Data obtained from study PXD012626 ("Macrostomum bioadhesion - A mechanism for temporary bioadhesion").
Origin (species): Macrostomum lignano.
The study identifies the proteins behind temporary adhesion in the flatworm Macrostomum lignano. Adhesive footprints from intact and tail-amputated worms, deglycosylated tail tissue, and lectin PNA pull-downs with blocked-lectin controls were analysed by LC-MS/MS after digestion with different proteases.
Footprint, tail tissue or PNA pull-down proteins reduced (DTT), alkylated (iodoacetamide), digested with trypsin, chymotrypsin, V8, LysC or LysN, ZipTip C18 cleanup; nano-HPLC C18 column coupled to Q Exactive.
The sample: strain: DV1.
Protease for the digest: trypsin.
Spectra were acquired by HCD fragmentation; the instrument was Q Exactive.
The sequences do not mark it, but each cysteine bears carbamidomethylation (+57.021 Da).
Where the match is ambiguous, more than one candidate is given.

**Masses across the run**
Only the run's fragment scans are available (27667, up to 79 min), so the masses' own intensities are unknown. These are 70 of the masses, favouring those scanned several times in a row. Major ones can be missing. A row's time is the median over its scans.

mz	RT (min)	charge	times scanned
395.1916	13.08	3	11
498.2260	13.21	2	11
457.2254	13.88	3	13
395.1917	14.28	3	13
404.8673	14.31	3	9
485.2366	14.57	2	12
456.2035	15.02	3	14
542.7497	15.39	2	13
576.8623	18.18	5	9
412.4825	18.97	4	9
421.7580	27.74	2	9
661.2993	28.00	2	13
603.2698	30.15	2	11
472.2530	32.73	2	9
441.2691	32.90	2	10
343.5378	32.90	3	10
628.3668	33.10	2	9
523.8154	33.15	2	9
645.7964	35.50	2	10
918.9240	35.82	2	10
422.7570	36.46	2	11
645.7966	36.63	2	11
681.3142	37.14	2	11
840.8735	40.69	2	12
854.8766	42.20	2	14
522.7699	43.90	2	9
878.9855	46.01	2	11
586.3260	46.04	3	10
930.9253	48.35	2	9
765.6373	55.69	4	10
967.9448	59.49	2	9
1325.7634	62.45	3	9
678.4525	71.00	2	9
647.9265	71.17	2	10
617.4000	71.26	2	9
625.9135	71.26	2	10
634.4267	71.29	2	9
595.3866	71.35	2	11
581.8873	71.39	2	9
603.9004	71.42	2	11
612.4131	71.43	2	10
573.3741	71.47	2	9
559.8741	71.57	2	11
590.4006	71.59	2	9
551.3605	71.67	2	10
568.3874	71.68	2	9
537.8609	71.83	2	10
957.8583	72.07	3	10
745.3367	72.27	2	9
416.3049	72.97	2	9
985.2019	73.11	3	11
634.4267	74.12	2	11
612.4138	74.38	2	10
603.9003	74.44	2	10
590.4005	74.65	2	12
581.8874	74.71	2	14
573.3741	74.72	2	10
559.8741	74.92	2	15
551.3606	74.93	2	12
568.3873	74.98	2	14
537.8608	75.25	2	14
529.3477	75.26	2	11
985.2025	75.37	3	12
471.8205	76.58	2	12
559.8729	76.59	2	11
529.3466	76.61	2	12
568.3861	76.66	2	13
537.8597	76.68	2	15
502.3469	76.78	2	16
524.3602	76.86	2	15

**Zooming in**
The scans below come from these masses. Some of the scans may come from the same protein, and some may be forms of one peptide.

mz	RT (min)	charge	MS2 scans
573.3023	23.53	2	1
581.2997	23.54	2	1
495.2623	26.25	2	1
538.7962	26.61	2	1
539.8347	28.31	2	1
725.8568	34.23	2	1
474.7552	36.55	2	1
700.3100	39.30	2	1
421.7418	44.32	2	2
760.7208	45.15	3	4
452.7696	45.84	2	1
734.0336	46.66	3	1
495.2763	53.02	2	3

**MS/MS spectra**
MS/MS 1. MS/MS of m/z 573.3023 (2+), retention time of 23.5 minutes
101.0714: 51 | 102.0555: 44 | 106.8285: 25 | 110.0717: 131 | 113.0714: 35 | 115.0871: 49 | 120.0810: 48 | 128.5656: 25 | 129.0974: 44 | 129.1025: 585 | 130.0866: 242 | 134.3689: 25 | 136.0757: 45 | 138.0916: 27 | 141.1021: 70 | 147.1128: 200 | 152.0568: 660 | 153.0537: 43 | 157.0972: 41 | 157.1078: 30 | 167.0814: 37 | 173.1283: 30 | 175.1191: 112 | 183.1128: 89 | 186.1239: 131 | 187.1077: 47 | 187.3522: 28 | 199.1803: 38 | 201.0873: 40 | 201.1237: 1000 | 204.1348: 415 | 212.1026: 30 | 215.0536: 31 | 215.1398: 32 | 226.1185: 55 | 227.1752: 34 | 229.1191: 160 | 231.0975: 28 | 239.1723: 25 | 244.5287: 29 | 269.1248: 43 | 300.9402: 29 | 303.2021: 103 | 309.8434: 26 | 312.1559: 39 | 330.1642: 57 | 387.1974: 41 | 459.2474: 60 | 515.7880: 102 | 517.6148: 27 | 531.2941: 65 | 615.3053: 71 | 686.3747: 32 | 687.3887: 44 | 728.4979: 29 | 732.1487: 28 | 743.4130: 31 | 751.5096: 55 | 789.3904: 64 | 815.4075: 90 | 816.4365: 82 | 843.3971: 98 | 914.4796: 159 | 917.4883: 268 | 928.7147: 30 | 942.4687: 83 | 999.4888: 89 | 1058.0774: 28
Fragment annotation: 147.1128 is y1+ | 204.1348 is y2+ | 303.2021 is y3+ | 531.2941 is y5+ | 687.3887 is y6+ | 816.4365 is y7+ | 917.4883 is y8+ | 459.2474 is y8++ | 515.7880 is y9++ | 229.1191 is b2+ | 330.1642 is b3+ | 615.3053 is b5+ | 843.3971 is b7+ | 942.4687 is b8+ | 999.4888 is b9+ | 129.1025 is y1-H2O+ | 130.0866 is y1-NH3+ | 186.1239 is y2-H2O+ | 187.1077 is y2-NH3+ | 312.1559 is b3-H2O+ | 201.1237 is a2+ | 815.4075 is a7+ | 914.4796 is a8+ | 157.0972 is internal VG | 215.1398 is internal LT | 231.0975 is internal TE | 387.1974 is internal TER | 102.0555 is immonium E
Best candidate: DLTERPMVGK
ID confidence: very strong
Other possibilities: none close

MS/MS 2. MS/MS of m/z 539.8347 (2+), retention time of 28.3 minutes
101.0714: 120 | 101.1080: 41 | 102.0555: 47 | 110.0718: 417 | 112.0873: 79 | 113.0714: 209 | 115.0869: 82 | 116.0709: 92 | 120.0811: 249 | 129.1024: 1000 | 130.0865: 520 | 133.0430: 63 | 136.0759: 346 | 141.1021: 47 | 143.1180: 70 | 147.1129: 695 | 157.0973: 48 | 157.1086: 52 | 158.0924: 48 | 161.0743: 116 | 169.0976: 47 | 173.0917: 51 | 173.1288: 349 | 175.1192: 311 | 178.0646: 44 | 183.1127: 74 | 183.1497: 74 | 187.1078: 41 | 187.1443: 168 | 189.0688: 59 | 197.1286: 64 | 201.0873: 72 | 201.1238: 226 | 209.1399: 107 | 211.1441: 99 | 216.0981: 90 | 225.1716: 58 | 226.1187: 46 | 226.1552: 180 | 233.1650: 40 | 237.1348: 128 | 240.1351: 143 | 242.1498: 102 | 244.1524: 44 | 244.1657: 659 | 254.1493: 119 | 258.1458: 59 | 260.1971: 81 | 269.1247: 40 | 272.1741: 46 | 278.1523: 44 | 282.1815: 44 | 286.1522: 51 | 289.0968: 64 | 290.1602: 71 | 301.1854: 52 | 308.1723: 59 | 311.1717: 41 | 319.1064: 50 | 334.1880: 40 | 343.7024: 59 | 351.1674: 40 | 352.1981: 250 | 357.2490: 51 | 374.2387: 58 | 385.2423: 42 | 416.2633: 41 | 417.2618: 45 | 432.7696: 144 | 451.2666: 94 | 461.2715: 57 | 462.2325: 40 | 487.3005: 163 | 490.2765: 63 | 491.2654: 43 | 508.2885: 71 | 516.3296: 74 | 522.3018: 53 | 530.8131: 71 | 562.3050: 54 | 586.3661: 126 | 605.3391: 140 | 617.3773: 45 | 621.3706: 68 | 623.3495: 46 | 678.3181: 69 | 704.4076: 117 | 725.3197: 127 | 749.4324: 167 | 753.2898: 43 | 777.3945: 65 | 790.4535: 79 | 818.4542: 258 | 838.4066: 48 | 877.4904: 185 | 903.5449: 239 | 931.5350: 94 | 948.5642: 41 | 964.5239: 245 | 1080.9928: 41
Fragment annotation: 147.1129 is y1+ | 244.1657 is y2+ | 357.2490 is y3+ | 432.7696 is y8++ | 352.1981 is b3+ | 451.2666 is b4+ | 522.3018 is b5+ | 623.3495 is b6+ | 129.1024 is y1-H2O+ | 130.0865 is y1-NH3+ | 226.1552 is y2-H2O+ | 197.1286 is b2-H2O+ | 334.1880 is b3-H2O+ | 605.3391 is b6-H2O+ | 704.4076 is b7-H2O+ | 187.1443 is a2+ | 308.1723 is internal HVA | 385.2423 is internal ATVI | 101.1080 is immonium K | 110.0718 is immonium H
Best candidate: TIHVATVIPK
ID confidence: very strong
Other possibilities: none close
Probably co-isolated: ISGAYVAIQR [z=2] - 175.1192 is y1+ | 201.1238 is b2+ | 258.1458 is b3+ | 416.2633 is y3+ | 487.3005 is y4+ | 586.3661 is y5+ | 749.4324 is y6+ | 877.4904 is y8+ | 964.5239 is y9+

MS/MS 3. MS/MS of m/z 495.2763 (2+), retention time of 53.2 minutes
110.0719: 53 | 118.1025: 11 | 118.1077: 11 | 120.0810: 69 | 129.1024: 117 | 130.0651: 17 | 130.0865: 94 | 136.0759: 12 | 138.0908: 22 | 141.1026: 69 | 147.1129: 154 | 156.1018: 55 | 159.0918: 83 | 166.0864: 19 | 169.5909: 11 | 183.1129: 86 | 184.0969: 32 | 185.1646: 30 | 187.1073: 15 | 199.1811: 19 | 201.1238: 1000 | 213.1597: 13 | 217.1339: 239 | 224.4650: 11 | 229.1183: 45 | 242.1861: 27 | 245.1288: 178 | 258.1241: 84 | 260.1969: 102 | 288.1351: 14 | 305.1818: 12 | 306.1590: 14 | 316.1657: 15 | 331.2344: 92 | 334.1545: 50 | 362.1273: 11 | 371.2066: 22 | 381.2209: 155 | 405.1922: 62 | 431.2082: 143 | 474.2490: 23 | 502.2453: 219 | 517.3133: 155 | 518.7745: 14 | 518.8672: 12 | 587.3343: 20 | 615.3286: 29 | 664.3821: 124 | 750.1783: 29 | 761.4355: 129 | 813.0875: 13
Fragment annotation: 147.1129 is y1+ | 260.1969 is y2+ | 331.2344 is y3+ | 517.3133 is y4+ | 664.3821 is y5+ | 761.4355 is y6+ | 381.2209 is y6++ | 229.1183 is b2+ | 129.1024 is y1-H2O+ | 130.0865 is y1-NH3+ | 242.1861 is y2-H2O+ | 201.1238 is a2+ | 217.1339 is internal PF-CO | 245.1288 is internal PF | 258.1241 is internal WA | 306.1590 is internal FW-CO | 334.1545 is internal FW | 371.2066 is internal WAL | 405.1922 is internal FWA | 431.2082 is internal PFW | 502.2453 is internal PFWA | 615.3286 is internal PFWAL | 120.0810 is immonium F | 159.0918 is immonium W
Best candidate: DLPFWALK
ID confidence: strong
Other possibilities: none close

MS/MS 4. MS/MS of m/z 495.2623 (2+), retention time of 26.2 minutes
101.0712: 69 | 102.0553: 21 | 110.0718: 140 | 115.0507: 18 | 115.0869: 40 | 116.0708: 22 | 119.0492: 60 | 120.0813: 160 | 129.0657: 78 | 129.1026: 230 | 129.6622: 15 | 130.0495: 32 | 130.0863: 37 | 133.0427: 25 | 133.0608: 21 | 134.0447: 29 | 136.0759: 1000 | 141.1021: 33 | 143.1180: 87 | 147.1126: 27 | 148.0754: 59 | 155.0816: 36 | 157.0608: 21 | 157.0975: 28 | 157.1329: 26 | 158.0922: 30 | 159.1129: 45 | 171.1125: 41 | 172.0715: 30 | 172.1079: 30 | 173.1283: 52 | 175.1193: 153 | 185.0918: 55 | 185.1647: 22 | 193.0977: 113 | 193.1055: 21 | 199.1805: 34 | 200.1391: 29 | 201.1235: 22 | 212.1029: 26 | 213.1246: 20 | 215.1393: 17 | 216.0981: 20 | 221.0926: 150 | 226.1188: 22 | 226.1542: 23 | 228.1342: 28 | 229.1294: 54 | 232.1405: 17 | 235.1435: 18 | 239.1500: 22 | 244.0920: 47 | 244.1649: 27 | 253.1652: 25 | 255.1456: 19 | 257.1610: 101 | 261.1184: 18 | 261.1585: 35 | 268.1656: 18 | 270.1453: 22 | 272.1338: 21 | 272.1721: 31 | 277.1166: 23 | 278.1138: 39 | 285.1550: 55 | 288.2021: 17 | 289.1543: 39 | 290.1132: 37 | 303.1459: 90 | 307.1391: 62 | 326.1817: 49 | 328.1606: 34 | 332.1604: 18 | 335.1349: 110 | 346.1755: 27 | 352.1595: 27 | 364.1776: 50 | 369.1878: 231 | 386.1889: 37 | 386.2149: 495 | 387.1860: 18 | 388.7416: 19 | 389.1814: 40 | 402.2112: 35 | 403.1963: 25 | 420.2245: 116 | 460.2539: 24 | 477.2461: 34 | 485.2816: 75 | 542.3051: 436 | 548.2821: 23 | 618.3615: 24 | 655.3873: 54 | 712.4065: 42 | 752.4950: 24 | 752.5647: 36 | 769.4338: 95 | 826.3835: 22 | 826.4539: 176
Fragment annotation: 175.1193 is y1+ | 232.1405 is y2+ | 386.2149 is y4+ | 485.2816 is y5+ | 542.3051 is y6+ | 655.3873 is y7+ | 712.4065 is y8+ | 769.4338 is y9+ | 826.4539 is y10+ | 221.0926 is b2+ | 278.1138 is b3+ | 335.1349 is b4+ | 158.0922 is y1-NH3+ | 272.1338 is y3-NH3+ | 369.1878 is y4-NH3+ | 193.0977 is a2+ | 307.1391 is a4+ | 115.0507 is internal GG | 129.1026 is internal GV-CO | 143.1180 is internal GI-CO | 155.0816 is internal PG | 157.0975 is internal GV | 171.1125 is internal GI | 172.0715 is internal GGG | 212.1029 is internal PGG | 228.1342 is internal GGI | 285.1550 is internal GGGI | 136.0759 is immonium Y
Best candidate: YGGGIGVPGGR
ID confidence: very strong
Other possibilities: none close

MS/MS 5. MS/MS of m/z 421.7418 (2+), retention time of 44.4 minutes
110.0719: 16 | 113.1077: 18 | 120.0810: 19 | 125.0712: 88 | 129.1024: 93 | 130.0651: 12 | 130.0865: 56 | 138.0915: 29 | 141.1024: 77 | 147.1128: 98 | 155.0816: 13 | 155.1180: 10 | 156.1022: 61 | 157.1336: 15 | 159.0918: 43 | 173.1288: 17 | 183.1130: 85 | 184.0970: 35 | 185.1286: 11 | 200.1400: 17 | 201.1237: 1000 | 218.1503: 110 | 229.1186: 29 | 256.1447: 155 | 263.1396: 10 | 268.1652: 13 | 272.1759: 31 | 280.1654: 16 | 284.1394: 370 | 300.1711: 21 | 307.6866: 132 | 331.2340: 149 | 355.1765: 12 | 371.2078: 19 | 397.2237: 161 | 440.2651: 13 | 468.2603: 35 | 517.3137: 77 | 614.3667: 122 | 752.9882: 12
Fragment annotation: 147.1128 is y1+ | 218.1503 is y2+ | 331.2340 is y3+ | 517.3137 is y4+ | 614.3667 is y5+ | 307.6866 is y5++ | 229.1186 is b2+ | 129.1024 is y1-H2O+ | 130.0865 is y1-NH3+ | 200.1400 is y2-H2O+ | 201.1237 is a2+ | 157.1336 is internal LA-CO | 185.1286 is internal LA | 256.1447 is internal PW-CO | 272.1759 is internal WL-CO | 284.1394 is internal PW | 300.1711 is internal WL | 371.2078 is internal WLA | 397.2237 is internal LPW | 468.2603 is internal PWLA | 159.0918 is immonium W
Best candidate: DLPWLAK
ID confidence: strong
Other possibilities: none close

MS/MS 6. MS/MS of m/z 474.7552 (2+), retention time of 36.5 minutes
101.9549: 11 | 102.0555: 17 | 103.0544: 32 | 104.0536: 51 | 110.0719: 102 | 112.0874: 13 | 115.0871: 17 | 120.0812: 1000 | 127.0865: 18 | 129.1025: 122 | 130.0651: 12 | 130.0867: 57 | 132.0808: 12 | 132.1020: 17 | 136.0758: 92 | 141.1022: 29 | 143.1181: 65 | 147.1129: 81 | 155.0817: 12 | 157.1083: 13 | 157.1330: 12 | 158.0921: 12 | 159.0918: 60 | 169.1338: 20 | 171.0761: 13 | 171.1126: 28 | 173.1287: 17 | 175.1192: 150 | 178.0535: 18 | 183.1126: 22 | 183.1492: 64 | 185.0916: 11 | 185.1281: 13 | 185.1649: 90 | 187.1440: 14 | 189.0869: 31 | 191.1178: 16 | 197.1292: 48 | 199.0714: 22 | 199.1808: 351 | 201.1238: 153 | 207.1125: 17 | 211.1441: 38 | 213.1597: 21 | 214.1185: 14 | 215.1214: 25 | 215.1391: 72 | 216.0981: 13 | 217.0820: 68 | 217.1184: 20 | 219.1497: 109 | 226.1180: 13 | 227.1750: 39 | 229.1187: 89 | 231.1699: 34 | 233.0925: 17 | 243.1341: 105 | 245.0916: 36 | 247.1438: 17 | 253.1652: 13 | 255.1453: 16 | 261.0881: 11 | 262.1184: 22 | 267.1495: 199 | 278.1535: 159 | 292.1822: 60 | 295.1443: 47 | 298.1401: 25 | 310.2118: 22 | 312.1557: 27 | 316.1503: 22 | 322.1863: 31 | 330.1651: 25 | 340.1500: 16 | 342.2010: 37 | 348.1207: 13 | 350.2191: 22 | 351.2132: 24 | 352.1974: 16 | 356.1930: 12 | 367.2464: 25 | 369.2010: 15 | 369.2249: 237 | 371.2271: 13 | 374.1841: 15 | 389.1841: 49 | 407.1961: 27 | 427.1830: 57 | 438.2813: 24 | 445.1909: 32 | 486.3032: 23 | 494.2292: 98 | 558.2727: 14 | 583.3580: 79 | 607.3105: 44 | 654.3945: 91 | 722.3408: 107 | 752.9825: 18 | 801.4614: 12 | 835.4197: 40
Fragment annotation: 147.1129 is y1+ | 278.1535 is y2+ | 407.1961 is y3+ | 494.2292 is y4+ | 607.3105 is y5+ | 722.3408 is y6+ | 835.4197 is y7+ | 227.1750 is b2+ | 342.2010 is b3+ | 129.1025 is y1-H2O+ | 130.0867 is y1-NH3+ | 389.1841 is y3-H2O+ | 199.1808 is a2+ | 298.1401 is internal DIS-H2O | 312.1557 is internal ISE-H2O | 316.1503 is internal DIS | 330.1651 is internal ISE | 348.1207 is internal SEM | 445.1909 is internal DISE | 102.0555 is immonium E | 104.0536 is immonium M
Best candidate: LLDISEMK
ID confidence: very strong
Other possibilities: none close

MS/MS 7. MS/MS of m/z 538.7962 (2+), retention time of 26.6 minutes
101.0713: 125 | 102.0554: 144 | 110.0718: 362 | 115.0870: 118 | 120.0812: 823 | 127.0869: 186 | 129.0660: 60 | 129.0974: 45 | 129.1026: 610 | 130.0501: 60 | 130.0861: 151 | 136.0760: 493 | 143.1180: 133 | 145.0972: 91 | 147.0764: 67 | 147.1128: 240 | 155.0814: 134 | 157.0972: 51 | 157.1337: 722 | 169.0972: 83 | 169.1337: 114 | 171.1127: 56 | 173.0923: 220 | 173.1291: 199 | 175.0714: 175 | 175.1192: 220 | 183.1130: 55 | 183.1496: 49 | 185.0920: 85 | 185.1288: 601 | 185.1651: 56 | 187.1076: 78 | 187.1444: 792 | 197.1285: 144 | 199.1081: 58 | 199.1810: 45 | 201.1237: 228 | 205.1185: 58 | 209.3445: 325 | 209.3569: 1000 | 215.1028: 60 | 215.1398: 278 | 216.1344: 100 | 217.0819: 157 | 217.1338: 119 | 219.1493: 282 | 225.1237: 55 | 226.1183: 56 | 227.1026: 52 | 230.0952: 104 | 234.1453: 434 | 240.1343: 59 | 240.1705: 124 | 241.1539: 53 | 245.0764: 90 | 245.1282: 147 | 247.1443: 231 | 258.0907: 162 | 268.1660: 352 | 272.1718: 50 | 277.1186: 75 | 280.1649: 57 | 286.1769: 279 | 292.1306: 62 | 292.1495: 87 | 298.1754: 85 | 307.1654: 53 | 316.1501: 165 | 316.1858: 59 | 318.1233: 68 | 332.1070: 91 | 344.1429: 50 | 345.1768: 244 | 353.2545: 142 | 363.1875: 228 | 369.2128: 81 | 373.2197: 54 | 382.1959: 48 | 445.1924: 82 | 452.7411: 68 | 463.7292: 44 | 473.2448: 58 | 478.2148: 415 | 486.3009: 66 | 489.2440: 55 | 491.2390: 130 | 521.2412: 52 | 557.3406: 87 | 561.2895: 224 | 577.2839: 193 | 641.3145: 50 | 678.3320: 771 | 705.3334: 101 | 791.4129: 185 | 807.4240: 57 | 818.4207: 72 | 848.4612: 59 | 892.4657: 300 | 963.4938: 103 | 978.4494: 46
Fragment annotation: 147.1128 is y1+ | 234.1453 is y2+ | 363.1875 is y3+ | 478.2148 is y4+ | 577.2839 is y5+ | 678.3320 is y6+ | 791.4129 is y7+ | 892.4657 is y8+ | 963.4938 is y9+ | 185.1288 is b2+ | 286.1769 is b3+ | 129.1026 is y1-H2O+ | 130.0861 is y1-NH3+ | 216.1344 is y2-H2O+ | 345.1768 is y3-H2O+ | 473.2448 is y9-H2O++ | 268.1660 is b3-H2O+ | 157.1337 is a2+ | 298.1754 is internal TIT-H2O | 316.1501 is internal TVD | 316.1858 is internal TIT | 332.1070 is internal DES | 344.1429 is internal VDE | 445.1924 is internal TVDE | 102.0554 is immonium E
Best candidate: LATITVDESK
ID confidence: very strong
Other possibilities: none close

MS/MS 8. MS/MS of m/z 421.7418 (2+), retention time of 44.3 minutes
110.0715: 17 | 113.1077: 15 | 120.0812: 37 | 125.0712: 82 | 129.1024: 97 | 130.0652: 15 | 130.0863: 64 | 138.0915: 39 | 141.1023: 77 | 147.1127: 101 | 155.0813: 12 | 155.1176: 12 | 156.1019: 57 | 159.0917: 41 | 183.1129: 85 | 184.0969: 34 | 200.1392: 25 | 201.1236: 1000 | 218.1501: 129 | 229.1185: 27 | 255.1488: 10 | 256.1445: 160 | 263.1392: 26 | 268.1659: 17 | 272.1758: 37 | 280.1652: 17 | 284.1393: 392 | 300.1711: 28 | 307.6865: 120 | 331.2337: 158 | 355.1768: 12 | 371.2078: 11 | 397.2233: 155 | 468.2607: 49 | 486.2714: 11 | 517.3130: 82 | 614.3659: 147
The same precursor as scan 5 and at about the same time. Shared peaks include scan 5's b2+, y1+, y2+, y3+, y4+, y5+ and y5++.
Fragment annotation: 147.1127 is y1+ | 218.1501 is y2+ | 331.2337 is y3+ | 517.3130 is y4+ | 614.3659 is y5+ | 307.6865 is y5++ | 229.1185 is b2+ | 129.1024 is y1-H2O+ | 130.0863 is y1-NH3+ | 200.1392 is y2-H2O+ | 201.1236 is a2+ | 256.1445 is internal PW-CO | 272.1758 is internal WL-CO | 284.1393 is internal PW | 300.1711 is internal WL | 371.2078 is internal WLA | 397.2233 is internal LPW | 468.2607 is internal PWLA | 159.0917 is immonium W
Best candidate: DLPWLAK
ID confidence: strong
Other possibilities: none close

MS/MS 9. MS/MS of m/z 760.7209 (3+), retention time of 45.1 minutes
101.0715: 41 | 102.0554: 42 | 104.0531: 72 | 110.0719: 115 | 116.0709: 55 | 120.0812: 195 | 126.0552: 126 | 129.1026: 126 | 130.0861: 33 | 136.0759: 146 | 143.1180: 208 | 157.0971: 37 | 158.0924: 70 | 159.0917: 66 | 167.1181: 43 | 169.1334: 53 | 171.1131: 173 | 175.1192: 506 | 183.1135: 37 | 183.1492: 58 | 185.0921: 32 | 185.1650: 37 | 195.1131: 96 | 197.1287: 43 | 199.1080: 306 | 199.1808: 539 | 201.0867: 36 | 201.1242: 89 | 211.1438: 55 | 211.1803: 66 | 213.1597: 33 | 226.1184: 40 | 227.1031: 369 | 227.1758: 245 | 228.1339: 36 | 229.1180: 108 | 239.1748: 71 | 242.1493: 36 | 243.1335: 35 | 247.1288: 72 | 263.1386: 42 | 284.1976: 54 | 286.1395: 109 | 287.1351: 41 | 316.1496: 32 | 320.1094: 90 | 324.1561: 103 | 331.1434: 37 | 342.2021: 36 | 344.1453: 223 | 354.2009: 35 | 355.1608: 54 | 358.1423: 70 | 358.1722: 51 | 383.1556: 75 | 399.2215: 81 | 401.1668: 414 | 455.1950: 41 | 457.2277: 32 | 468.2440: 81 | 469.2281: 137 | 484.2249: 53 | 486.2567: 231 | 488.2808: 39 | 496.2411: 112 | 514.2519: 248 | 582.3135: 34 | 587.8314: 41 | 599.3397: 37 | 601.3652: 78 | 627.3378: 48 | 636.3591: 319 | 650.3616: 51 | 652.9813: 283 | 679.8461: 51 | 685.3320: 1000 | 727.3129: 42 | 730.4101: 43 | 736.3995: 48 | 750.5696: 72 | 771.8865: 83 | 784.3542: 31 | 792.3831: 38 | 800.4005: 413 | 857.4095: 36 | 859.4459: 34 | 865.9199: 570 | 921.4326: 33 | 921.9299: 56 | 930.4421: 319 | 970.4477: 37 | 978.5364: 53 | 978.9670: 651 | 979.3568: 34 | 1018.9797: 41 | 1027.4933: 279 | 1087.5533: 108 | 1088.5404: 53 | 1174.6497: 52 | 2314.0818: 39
Fragment annotation: 175.1192 is y1+ | 488.2808 is y4+ | 601.3652 is y5+ | 730.4101 is y6+ | 859.4459 is y7+ | 1087.5533 is y9+ | 771.8865 is y13++ | 800.4005 is y14++ | 865.9199 is y15++ | 930.4421 is y16++ | 978.9670 is y17++ | 652.9813 is y17+++ | 1027.4933 is y18++ | 685.3320 is y18+++ | 227.1758 is b2+ | 158.0924 is y1-NH3+ | 287.1351 is y2-NH3+ | 358.1722 is y3-NH3+ | 857.4095 is y15-NH3++ | 921.4326 is y16-H2O++ | 921.9299 is y16-NH3++ | 970.4477 is y17-NH3++ | 1018.9797 is y18-NH3++ | 199.1808 is a2+ | 324.1561 is internal PPE | 358.1423 is internal PEM | 455.1950 is internal PPEM | 101.0715 is immonium Q | 102.0554 is immonium E | 104.0531 is immonium M
Best candidate: LLPPEMGGQNRPMEELLAER
ID confidence: very strong
Other possibilities: none close

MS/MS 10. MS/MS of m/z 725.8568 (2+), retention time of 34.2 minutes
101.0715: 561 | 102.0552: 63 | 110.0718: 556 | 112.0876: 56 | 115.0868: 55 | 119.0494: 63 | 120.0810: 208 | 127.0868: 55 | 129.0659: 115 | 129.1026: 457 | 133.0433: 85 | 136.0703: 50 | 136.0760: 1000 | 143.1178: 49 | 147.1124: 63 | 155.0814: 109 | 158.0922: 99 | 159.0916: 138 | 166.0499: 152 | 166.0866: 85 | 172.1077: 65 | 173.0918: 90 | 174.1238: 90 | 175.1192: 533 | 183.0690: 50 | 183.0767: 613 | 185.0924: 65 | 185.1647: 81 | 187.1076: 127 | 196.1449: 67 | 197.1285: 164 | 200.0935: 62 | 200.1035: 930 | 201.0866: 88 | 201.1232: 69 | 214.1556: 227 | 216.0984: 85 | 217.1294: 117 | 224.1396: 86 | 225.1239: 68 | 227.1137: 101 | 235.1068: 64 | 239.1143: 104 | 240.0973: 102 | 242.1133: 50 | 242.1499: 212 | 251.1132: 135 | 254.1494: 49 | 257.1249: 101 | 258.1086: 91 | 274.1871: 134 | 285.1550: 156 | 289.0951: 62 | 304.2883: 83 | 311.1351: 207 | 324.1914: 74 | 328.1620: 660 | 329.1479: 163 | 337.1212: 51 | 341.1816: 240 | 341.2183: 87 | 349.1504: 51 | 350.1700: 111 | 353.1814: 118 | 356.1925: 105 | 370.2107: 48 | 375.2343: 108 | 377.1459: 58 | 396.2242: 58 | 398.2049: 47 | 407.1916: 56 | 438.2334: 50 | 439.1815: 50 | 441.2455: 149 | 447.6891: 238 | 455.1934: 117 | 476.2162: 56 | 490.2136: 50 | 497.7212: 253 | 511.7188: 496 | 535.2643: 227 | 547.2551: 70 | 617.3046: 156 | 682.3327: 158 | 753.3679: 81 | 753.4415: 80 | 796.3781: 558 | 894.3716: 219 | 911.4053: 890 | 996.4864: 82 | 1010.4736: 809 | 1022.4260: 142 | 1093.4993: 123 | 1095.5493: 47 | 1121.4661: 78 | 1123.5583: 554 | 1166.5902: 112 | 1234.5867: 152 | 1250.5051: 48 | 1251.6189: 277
Fragment annotation: 175.1192 is y1+ | 274.1871 is y2+ | 375.2343 is y3+ | 535.2643 is y4+ | 682.3327 is y5+ | 796.3781 is y6+ | 911.4053 is y7+ | 1010.4736 is y8+ | 1123.5583 is y9+ | 1251.6189 is y10+ | 200.1035 is b2+ | 328.1620 is b3+ | 441.2455 is b4+ | 158.0922 is y1-NH3+ | 894.3716 is y7-NH3+ | 447.6891 is y7-NH3++ | 1234.5867 is y10-NH3+ | 617.3046 is y10-H2O++ | 183.0767 is b2-NH3+ | 311.1351 is b3-NH3+ | 172.1077 is a2+ | 201.1232 is internal TV | 214.1556 is internal QL-CO | 242.1499 is internal QL | 257.1249 is internal QQ | 329.1479 is internal VDN | 341.2183 is internal QLV | 370.2107 is internal QQL | 377.1459 is internal DNF | 476.2162 is internal VDNF | 101.0715 is immonium Q | 112.0876 is immonium R-NH3 | 120.0810 is immonium F | 133.0433 is immonium C(cam)
Best candidate: AQQLVDNFCTVR
ID confidence: very strong
Other possibilities: none close

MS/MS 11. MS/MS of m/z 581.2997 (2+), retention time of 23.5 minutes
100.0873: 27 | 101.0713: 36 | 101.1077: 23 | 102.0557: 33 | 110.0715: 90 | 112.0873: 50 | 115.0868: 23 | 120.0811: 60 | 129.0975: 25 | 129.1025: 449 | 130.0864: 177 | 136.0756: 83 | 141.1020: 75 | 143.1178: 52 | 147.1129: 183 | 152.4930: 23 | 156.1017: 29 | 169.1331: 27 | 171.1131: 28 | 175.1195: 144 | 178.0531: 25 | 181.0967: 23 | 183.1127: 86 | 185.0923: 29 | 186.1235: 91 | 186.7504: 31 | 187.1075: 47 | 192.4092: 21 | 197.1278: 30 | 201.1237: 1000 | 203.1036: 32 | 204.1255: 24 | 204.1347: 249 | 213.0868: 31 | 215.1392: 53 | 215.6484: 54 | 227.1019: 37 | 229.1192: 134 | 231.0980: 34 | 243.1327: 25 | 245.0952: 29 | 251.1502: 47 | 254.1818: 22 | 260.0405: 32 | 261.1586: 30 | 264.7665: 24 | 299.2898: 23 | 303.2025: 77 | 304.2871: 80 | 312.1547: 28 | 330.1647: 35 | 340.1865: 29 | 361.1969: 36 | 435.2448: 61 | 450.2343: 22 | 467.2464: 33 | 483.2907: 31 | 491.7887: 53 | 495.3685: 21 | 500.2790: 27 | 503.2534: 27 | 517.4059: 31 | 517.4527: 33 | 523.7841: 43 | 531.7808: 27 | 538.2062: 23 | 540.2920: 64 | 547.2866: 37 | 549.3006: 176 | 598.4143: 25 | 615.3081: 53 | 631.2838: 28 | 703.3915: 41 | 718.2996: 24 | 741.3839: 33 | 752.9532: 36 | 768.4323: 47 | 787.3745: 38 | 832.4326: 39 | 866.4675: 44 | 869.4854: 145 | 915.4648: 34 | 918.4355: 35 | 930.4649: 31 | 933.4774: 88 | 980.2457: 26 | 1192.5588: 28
Against scan 1, the neutral mass is about 15.99 Da heavier. Recurring here: that scan's b2+, b3+, b5+, y1+, y2+ and y3+. Shifted by that mass, divided by the ion's charge: that scan's y5+ to 547.2866, y6+ to 703.3915, y7+ to 832.4326, y8+ to 933.4774, y8++ to 467.2464.
Fragment annotation: 147.1129 is y1+ | 204.1347 is y2+ | 303.2025 is y3+ | 450.2343 is y4+ | 547.2866 is y5+ | 703.3915 is y6+ | 832.4326 is y7+ | 933.4774 is y8+ | 467.2464 is y8++ | 523.7841 is y9++ | 229.1192 is b2+ | 330.1647 is b3+ | 615.3081 is b5+ | 129.1025 is y1-H2O+ | 130.0864 is y1-NH3+ | 186.1235 is y2-H2O+ | 187.1075 is y2-NH3+ | 483.2907 is y5-CH4SO+ | 768.4323 is y7-CH4SO+ | 869.4854 is y8-CH4SO+ | 915.4648 is y8-H2O+ | 435.2448 is y8-CH4SO++ | 491.7887 is y9-CH4SO++ | 312.1547 is b3-H2O+ | 201.1237 is a2+ | 549.3006 is precursor-CH4SO++ | 197.1278 is internal LT-H2O | 203.1036 is internal TE-CO | 213.0868 is internal TE-H2O | 215.1392 is internal LT | 231.0980 is internal TE | 245.0952 is internal PM[Oxidation] | 500.2790 is internal LTER | 101.1077 is immonium K | 102.0557 is immonium E | 112.0873 is immonium R-NH3
Best candidate: DLTERPM[Oxidation]VGK
ID confidence: very strong
Other possibilities: none close

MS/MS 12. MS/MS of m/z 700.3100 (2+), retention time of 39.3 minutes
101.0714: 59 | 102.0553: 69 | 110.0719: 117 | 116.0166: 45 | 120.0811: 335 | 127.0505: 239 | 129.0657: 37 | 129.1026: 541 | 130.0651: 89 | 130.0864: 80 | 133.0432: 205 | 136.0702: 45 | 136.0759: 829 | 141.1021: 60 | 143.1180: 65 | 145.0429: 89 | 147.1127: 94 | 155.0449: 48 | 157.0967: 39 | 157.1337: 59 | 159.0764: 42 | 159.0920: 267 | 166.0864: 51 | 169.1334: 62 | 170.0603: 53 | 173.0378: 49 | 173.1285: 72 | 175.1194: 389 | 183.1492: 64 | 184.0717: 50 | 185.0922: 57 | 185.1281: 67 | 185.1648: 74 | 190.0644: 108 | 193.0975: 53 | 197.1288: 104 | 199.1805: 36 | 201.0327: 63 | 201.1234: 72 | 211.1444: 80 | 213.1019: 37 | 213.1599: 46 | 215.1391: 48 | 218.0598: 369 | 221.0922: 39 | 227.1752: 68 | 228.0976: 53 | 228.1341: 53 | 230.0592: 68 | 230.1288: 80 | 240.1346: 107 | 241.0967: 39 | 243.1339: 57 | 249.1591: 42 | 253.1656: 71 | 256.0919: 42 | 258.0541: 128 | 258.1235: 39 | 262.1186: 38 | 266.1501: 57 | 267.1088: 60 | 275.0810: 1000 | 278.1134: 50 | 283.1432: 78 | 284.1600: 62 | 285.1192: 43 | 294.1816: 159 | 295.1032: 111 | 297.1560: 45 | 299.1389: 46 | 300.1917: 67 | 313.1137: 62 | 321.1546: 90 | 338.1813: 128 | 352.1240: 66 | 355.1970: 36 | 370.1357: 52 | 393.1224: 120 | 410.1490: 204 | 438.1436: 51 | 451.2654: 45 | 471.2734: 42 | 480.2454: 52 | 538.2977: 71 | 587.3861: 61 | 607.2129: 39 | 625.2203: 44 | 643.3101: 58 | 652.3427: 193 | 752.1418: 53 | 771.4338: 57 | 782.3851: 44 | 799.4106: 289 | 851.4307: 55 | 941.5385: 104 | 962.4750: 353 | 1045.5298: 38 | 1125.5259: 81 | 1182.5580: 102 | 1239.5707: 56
Fragment annotation: 175.1194 is y1+ | 338.1813 is y2+ | 451.2654 is y3+ | 538.2977 is y4+ | 652.3427 is y5+ | 799.4106 is y6+ | 962.4750 is y7+ | 1125.5259 is y8+ | 1182.5580 is y9+ | 1239.5707 is y10+ | 218.0598 is b2+ | 275.0810 is b3+ | 438.1436 is b4+ | 321.1546 is y2-NH3+ | 782.3851 is y6-NH3+ | 133.0432 is a1+ | 190.0644 is a2+ | 410.1490 is a4+ | 173.1285 is internal SI-CO | 193.0975 is internal GY-CO | 201.1234 is internal SI | 221.0922 is internal GY | 262.1186 is internal FN | 278.1134 is internal GGY | 120.0811 is immonium F | 136.0759 is immonium Y
Best candidate: CGGYYFNSIYR
ID confidence: very strong
Other possibilities: none close

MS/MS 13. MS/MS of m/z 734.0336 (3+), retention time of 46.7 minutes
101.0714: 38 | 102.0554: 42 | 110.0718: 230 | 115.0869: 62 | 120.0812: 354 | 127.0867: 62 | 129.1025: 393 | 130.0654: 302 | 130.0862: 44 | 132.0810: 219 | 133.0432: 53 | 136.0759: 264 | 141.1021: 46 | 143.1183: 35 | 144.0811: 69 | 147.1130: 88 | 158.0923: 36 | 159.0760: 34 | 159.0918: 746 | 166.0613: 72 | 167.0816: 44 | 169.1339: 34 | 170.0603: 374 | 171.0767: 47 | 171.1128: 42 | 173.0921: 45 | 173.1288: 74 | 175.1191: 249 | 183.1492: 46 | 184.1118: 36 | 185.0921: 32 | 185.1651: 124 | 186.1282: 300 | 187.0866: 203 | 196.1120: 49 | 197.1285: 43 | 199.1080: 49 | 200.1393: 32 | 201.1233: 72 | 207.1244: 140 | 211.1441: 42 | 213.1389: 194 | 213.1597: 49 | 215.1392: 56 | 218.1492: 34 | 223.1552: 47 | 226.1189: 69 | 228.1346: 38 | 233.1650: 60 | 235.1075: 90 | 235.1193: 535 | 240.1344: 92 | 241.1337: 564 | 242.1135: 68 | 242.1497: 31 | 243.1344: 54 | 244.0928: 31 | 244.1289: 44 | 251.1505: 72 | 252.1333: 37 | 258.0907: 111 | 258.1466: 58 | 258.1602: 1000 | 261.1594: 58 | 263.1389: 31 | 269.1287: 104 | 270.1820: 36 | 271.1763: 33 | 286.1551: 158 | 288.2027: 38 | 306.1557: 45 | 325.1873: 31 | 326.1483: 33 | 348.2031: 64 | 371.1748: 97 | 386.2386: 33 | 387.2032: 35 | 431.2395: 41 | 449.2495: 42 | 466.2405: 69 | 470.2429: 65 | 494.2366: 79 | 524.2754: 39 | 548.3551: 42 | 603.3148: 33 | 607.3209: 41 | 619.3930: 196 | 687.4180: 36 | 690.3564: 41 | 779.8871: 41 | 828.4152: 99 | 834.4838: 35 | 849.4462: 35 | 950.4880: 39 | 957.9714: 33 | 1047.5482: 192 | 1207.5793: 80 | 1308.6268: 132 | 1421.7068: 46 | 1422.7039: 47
Fragment annotation: 175.1191 is y1+ | 288.2027 is y2+ | 548.3551 is y4+ | 619.3930 is y5+ | 849.4462 is y7+ | 950.4880 is y8+ | 1047.5482 is y9+ | 524.2754 is y9++ | 1207.5793 is y10+ | 1308.6268 is y11+ | 1421.7068 is y12+ | 779.8871 is y13++ | 828.4152 is y14++ | 957.9714 is y17++ | 286.1551 is b2+ | 387.2032 is b3+ | 158.0923 is y1-NH3+ | 271.1763 is y2-NH3+ | 258.1602 is a2+ | 306.1557 is internal APH | 348.2031 is internal PHL | 449.2495 is internal PHLT | 110.0718 is immonium H | 120.0812 is immonium F | 133.0432 is immonium C(cam) | 159.0918 is immonium W | 1422.7039 is y12+ isotope
Best candidate: WVTSAPHLTCPTDDAFLLR
ID confidence: very strong
Other possibilities: none close

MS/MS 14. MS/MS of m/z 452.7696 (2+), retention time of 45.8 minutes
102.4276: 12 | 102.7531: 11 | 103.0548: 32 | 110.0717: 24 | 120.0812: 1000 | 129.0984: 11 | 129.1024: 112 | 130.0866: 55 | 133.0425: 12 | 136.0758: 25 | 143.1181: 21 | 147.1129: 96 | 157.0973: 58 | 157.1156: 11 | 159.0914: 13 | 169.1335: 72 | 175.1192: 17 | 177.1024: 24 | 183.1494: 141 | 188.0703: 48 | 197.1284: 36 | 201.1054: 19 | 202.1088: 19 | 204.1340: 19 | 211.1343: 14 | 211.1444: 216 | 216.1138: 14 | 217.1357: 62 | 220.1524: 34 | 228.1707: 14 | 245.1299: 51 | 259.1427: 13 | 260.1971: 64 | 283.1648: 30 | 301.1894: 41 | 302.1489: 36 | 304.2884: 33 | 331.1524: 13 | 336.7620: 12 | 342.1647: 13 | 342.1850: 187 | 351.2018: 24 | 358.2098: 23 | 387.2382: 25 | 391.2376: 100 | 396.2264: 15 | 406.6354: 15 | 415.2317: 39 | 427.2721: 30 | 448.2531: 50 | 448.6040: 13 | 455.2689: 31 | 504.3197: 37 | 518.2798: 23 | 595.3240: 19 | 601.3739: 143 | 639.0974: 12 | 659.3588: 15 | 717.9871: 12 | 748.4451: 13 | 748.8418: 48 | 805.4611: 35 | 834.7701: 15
Fragment annotation: 147.1129 is y1+ | 260.1971 is y2+ | 391.2376 is y3+ | 504.3197 is y4+ | 601.3739 is y5+ | 301.1894 is y5++ | 748.4451 is y6+ | 805.4611 is y7+ | 157.0973 is b2+ | 130.0866 is y1-NH3+ | 129.1024 is a2+ | 183.1494 is internal PL-CO | 211.1444 is internal PL | 217.1357 is internal FP-CO | 245.1299 is internal FP | 302.1489 is internal GFP | 342.1850 is internal PLM | 358.2098 is internal FPL | 415.2317 is internal GFPL | 455.2689 is internal PLMI | 120.0812 is immonium F
Best candidate: VGFPLMIK
ID confidence: very strong
Other possibilities: none close

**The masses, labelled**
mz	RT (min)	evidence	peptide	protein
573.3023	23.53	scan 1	DLTERPMVGK	WSC domain-containing protein (A0A267G580)
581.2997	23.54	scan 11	DLTERPM[Oxidation]VGK	WSC domain-containing protein (A0A267G580)
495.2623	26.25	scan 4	YGGGIGVPGGR	TAR DNA-binding protein 43 (A0A1I8HE07)
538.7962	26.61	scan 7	LATITVDESK	CRAL-TRIO domain-containing protein (A0A1I8HCA4)
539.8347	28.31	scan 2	TIHVATVIPK	TAR DNA-binding protein 43 (A0A1I8HE07)
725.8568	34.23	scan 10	AQQLVDNFCTVR	CRAL-TRIO domain-containing protein (A0A1I8HCA4)
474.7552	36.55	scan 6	LLDISEMK	WSC domain-containing protein (A0A267G580)
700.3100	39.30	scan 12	CGGYYFNSIYR	WSC domain-containing protein (A0A267G580)
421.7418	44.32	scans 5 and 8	DLPWLAK	WSC domain-containing protein (A0A267G580)
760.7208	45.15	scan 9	LLPPEMGGQNRPMEELLAER	CRAL-TRIO domain-containing protein (A0A1I8HCA4)
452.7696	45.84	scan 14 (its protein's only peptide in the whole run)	VGFPLMIK	Acetyl-CoA carboxylase (A0A1I8GVM4) (rests on one peptide)
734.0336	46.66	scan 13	WVTSAPHLTCPTDDAFLLR	CRAL-TRIO domain-containing protein (A0A1I8HCA4)
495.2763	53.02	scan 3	DLPFWALK	WSC domain-containing protein (A0A267G580)

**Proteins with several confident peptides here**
- Scans 1, 3, 5, 6, 8, 11 and 12: 5 peptides of WSC domain-containing protein (BOX15_Mlig032065g1, A0A267G580). These scans cover residues 327-333, 391-401, 439-446, 652-661 and 1208-1215 of its 1483 residues.
- Scans 2 and 4: 2 peptides of TAR DNA-binding protein 43 (A0A1I8HE07). These scans cover residues 260-280 of its 697 residues.
- Scans 7, 9, 10 and 13: 4 peptides of CRAL-TRIO domain-containing protein (A0A1I8HCA4). These scans cover residues 44-62, 74-85, 256-275 and 291-300 of its 373 residues.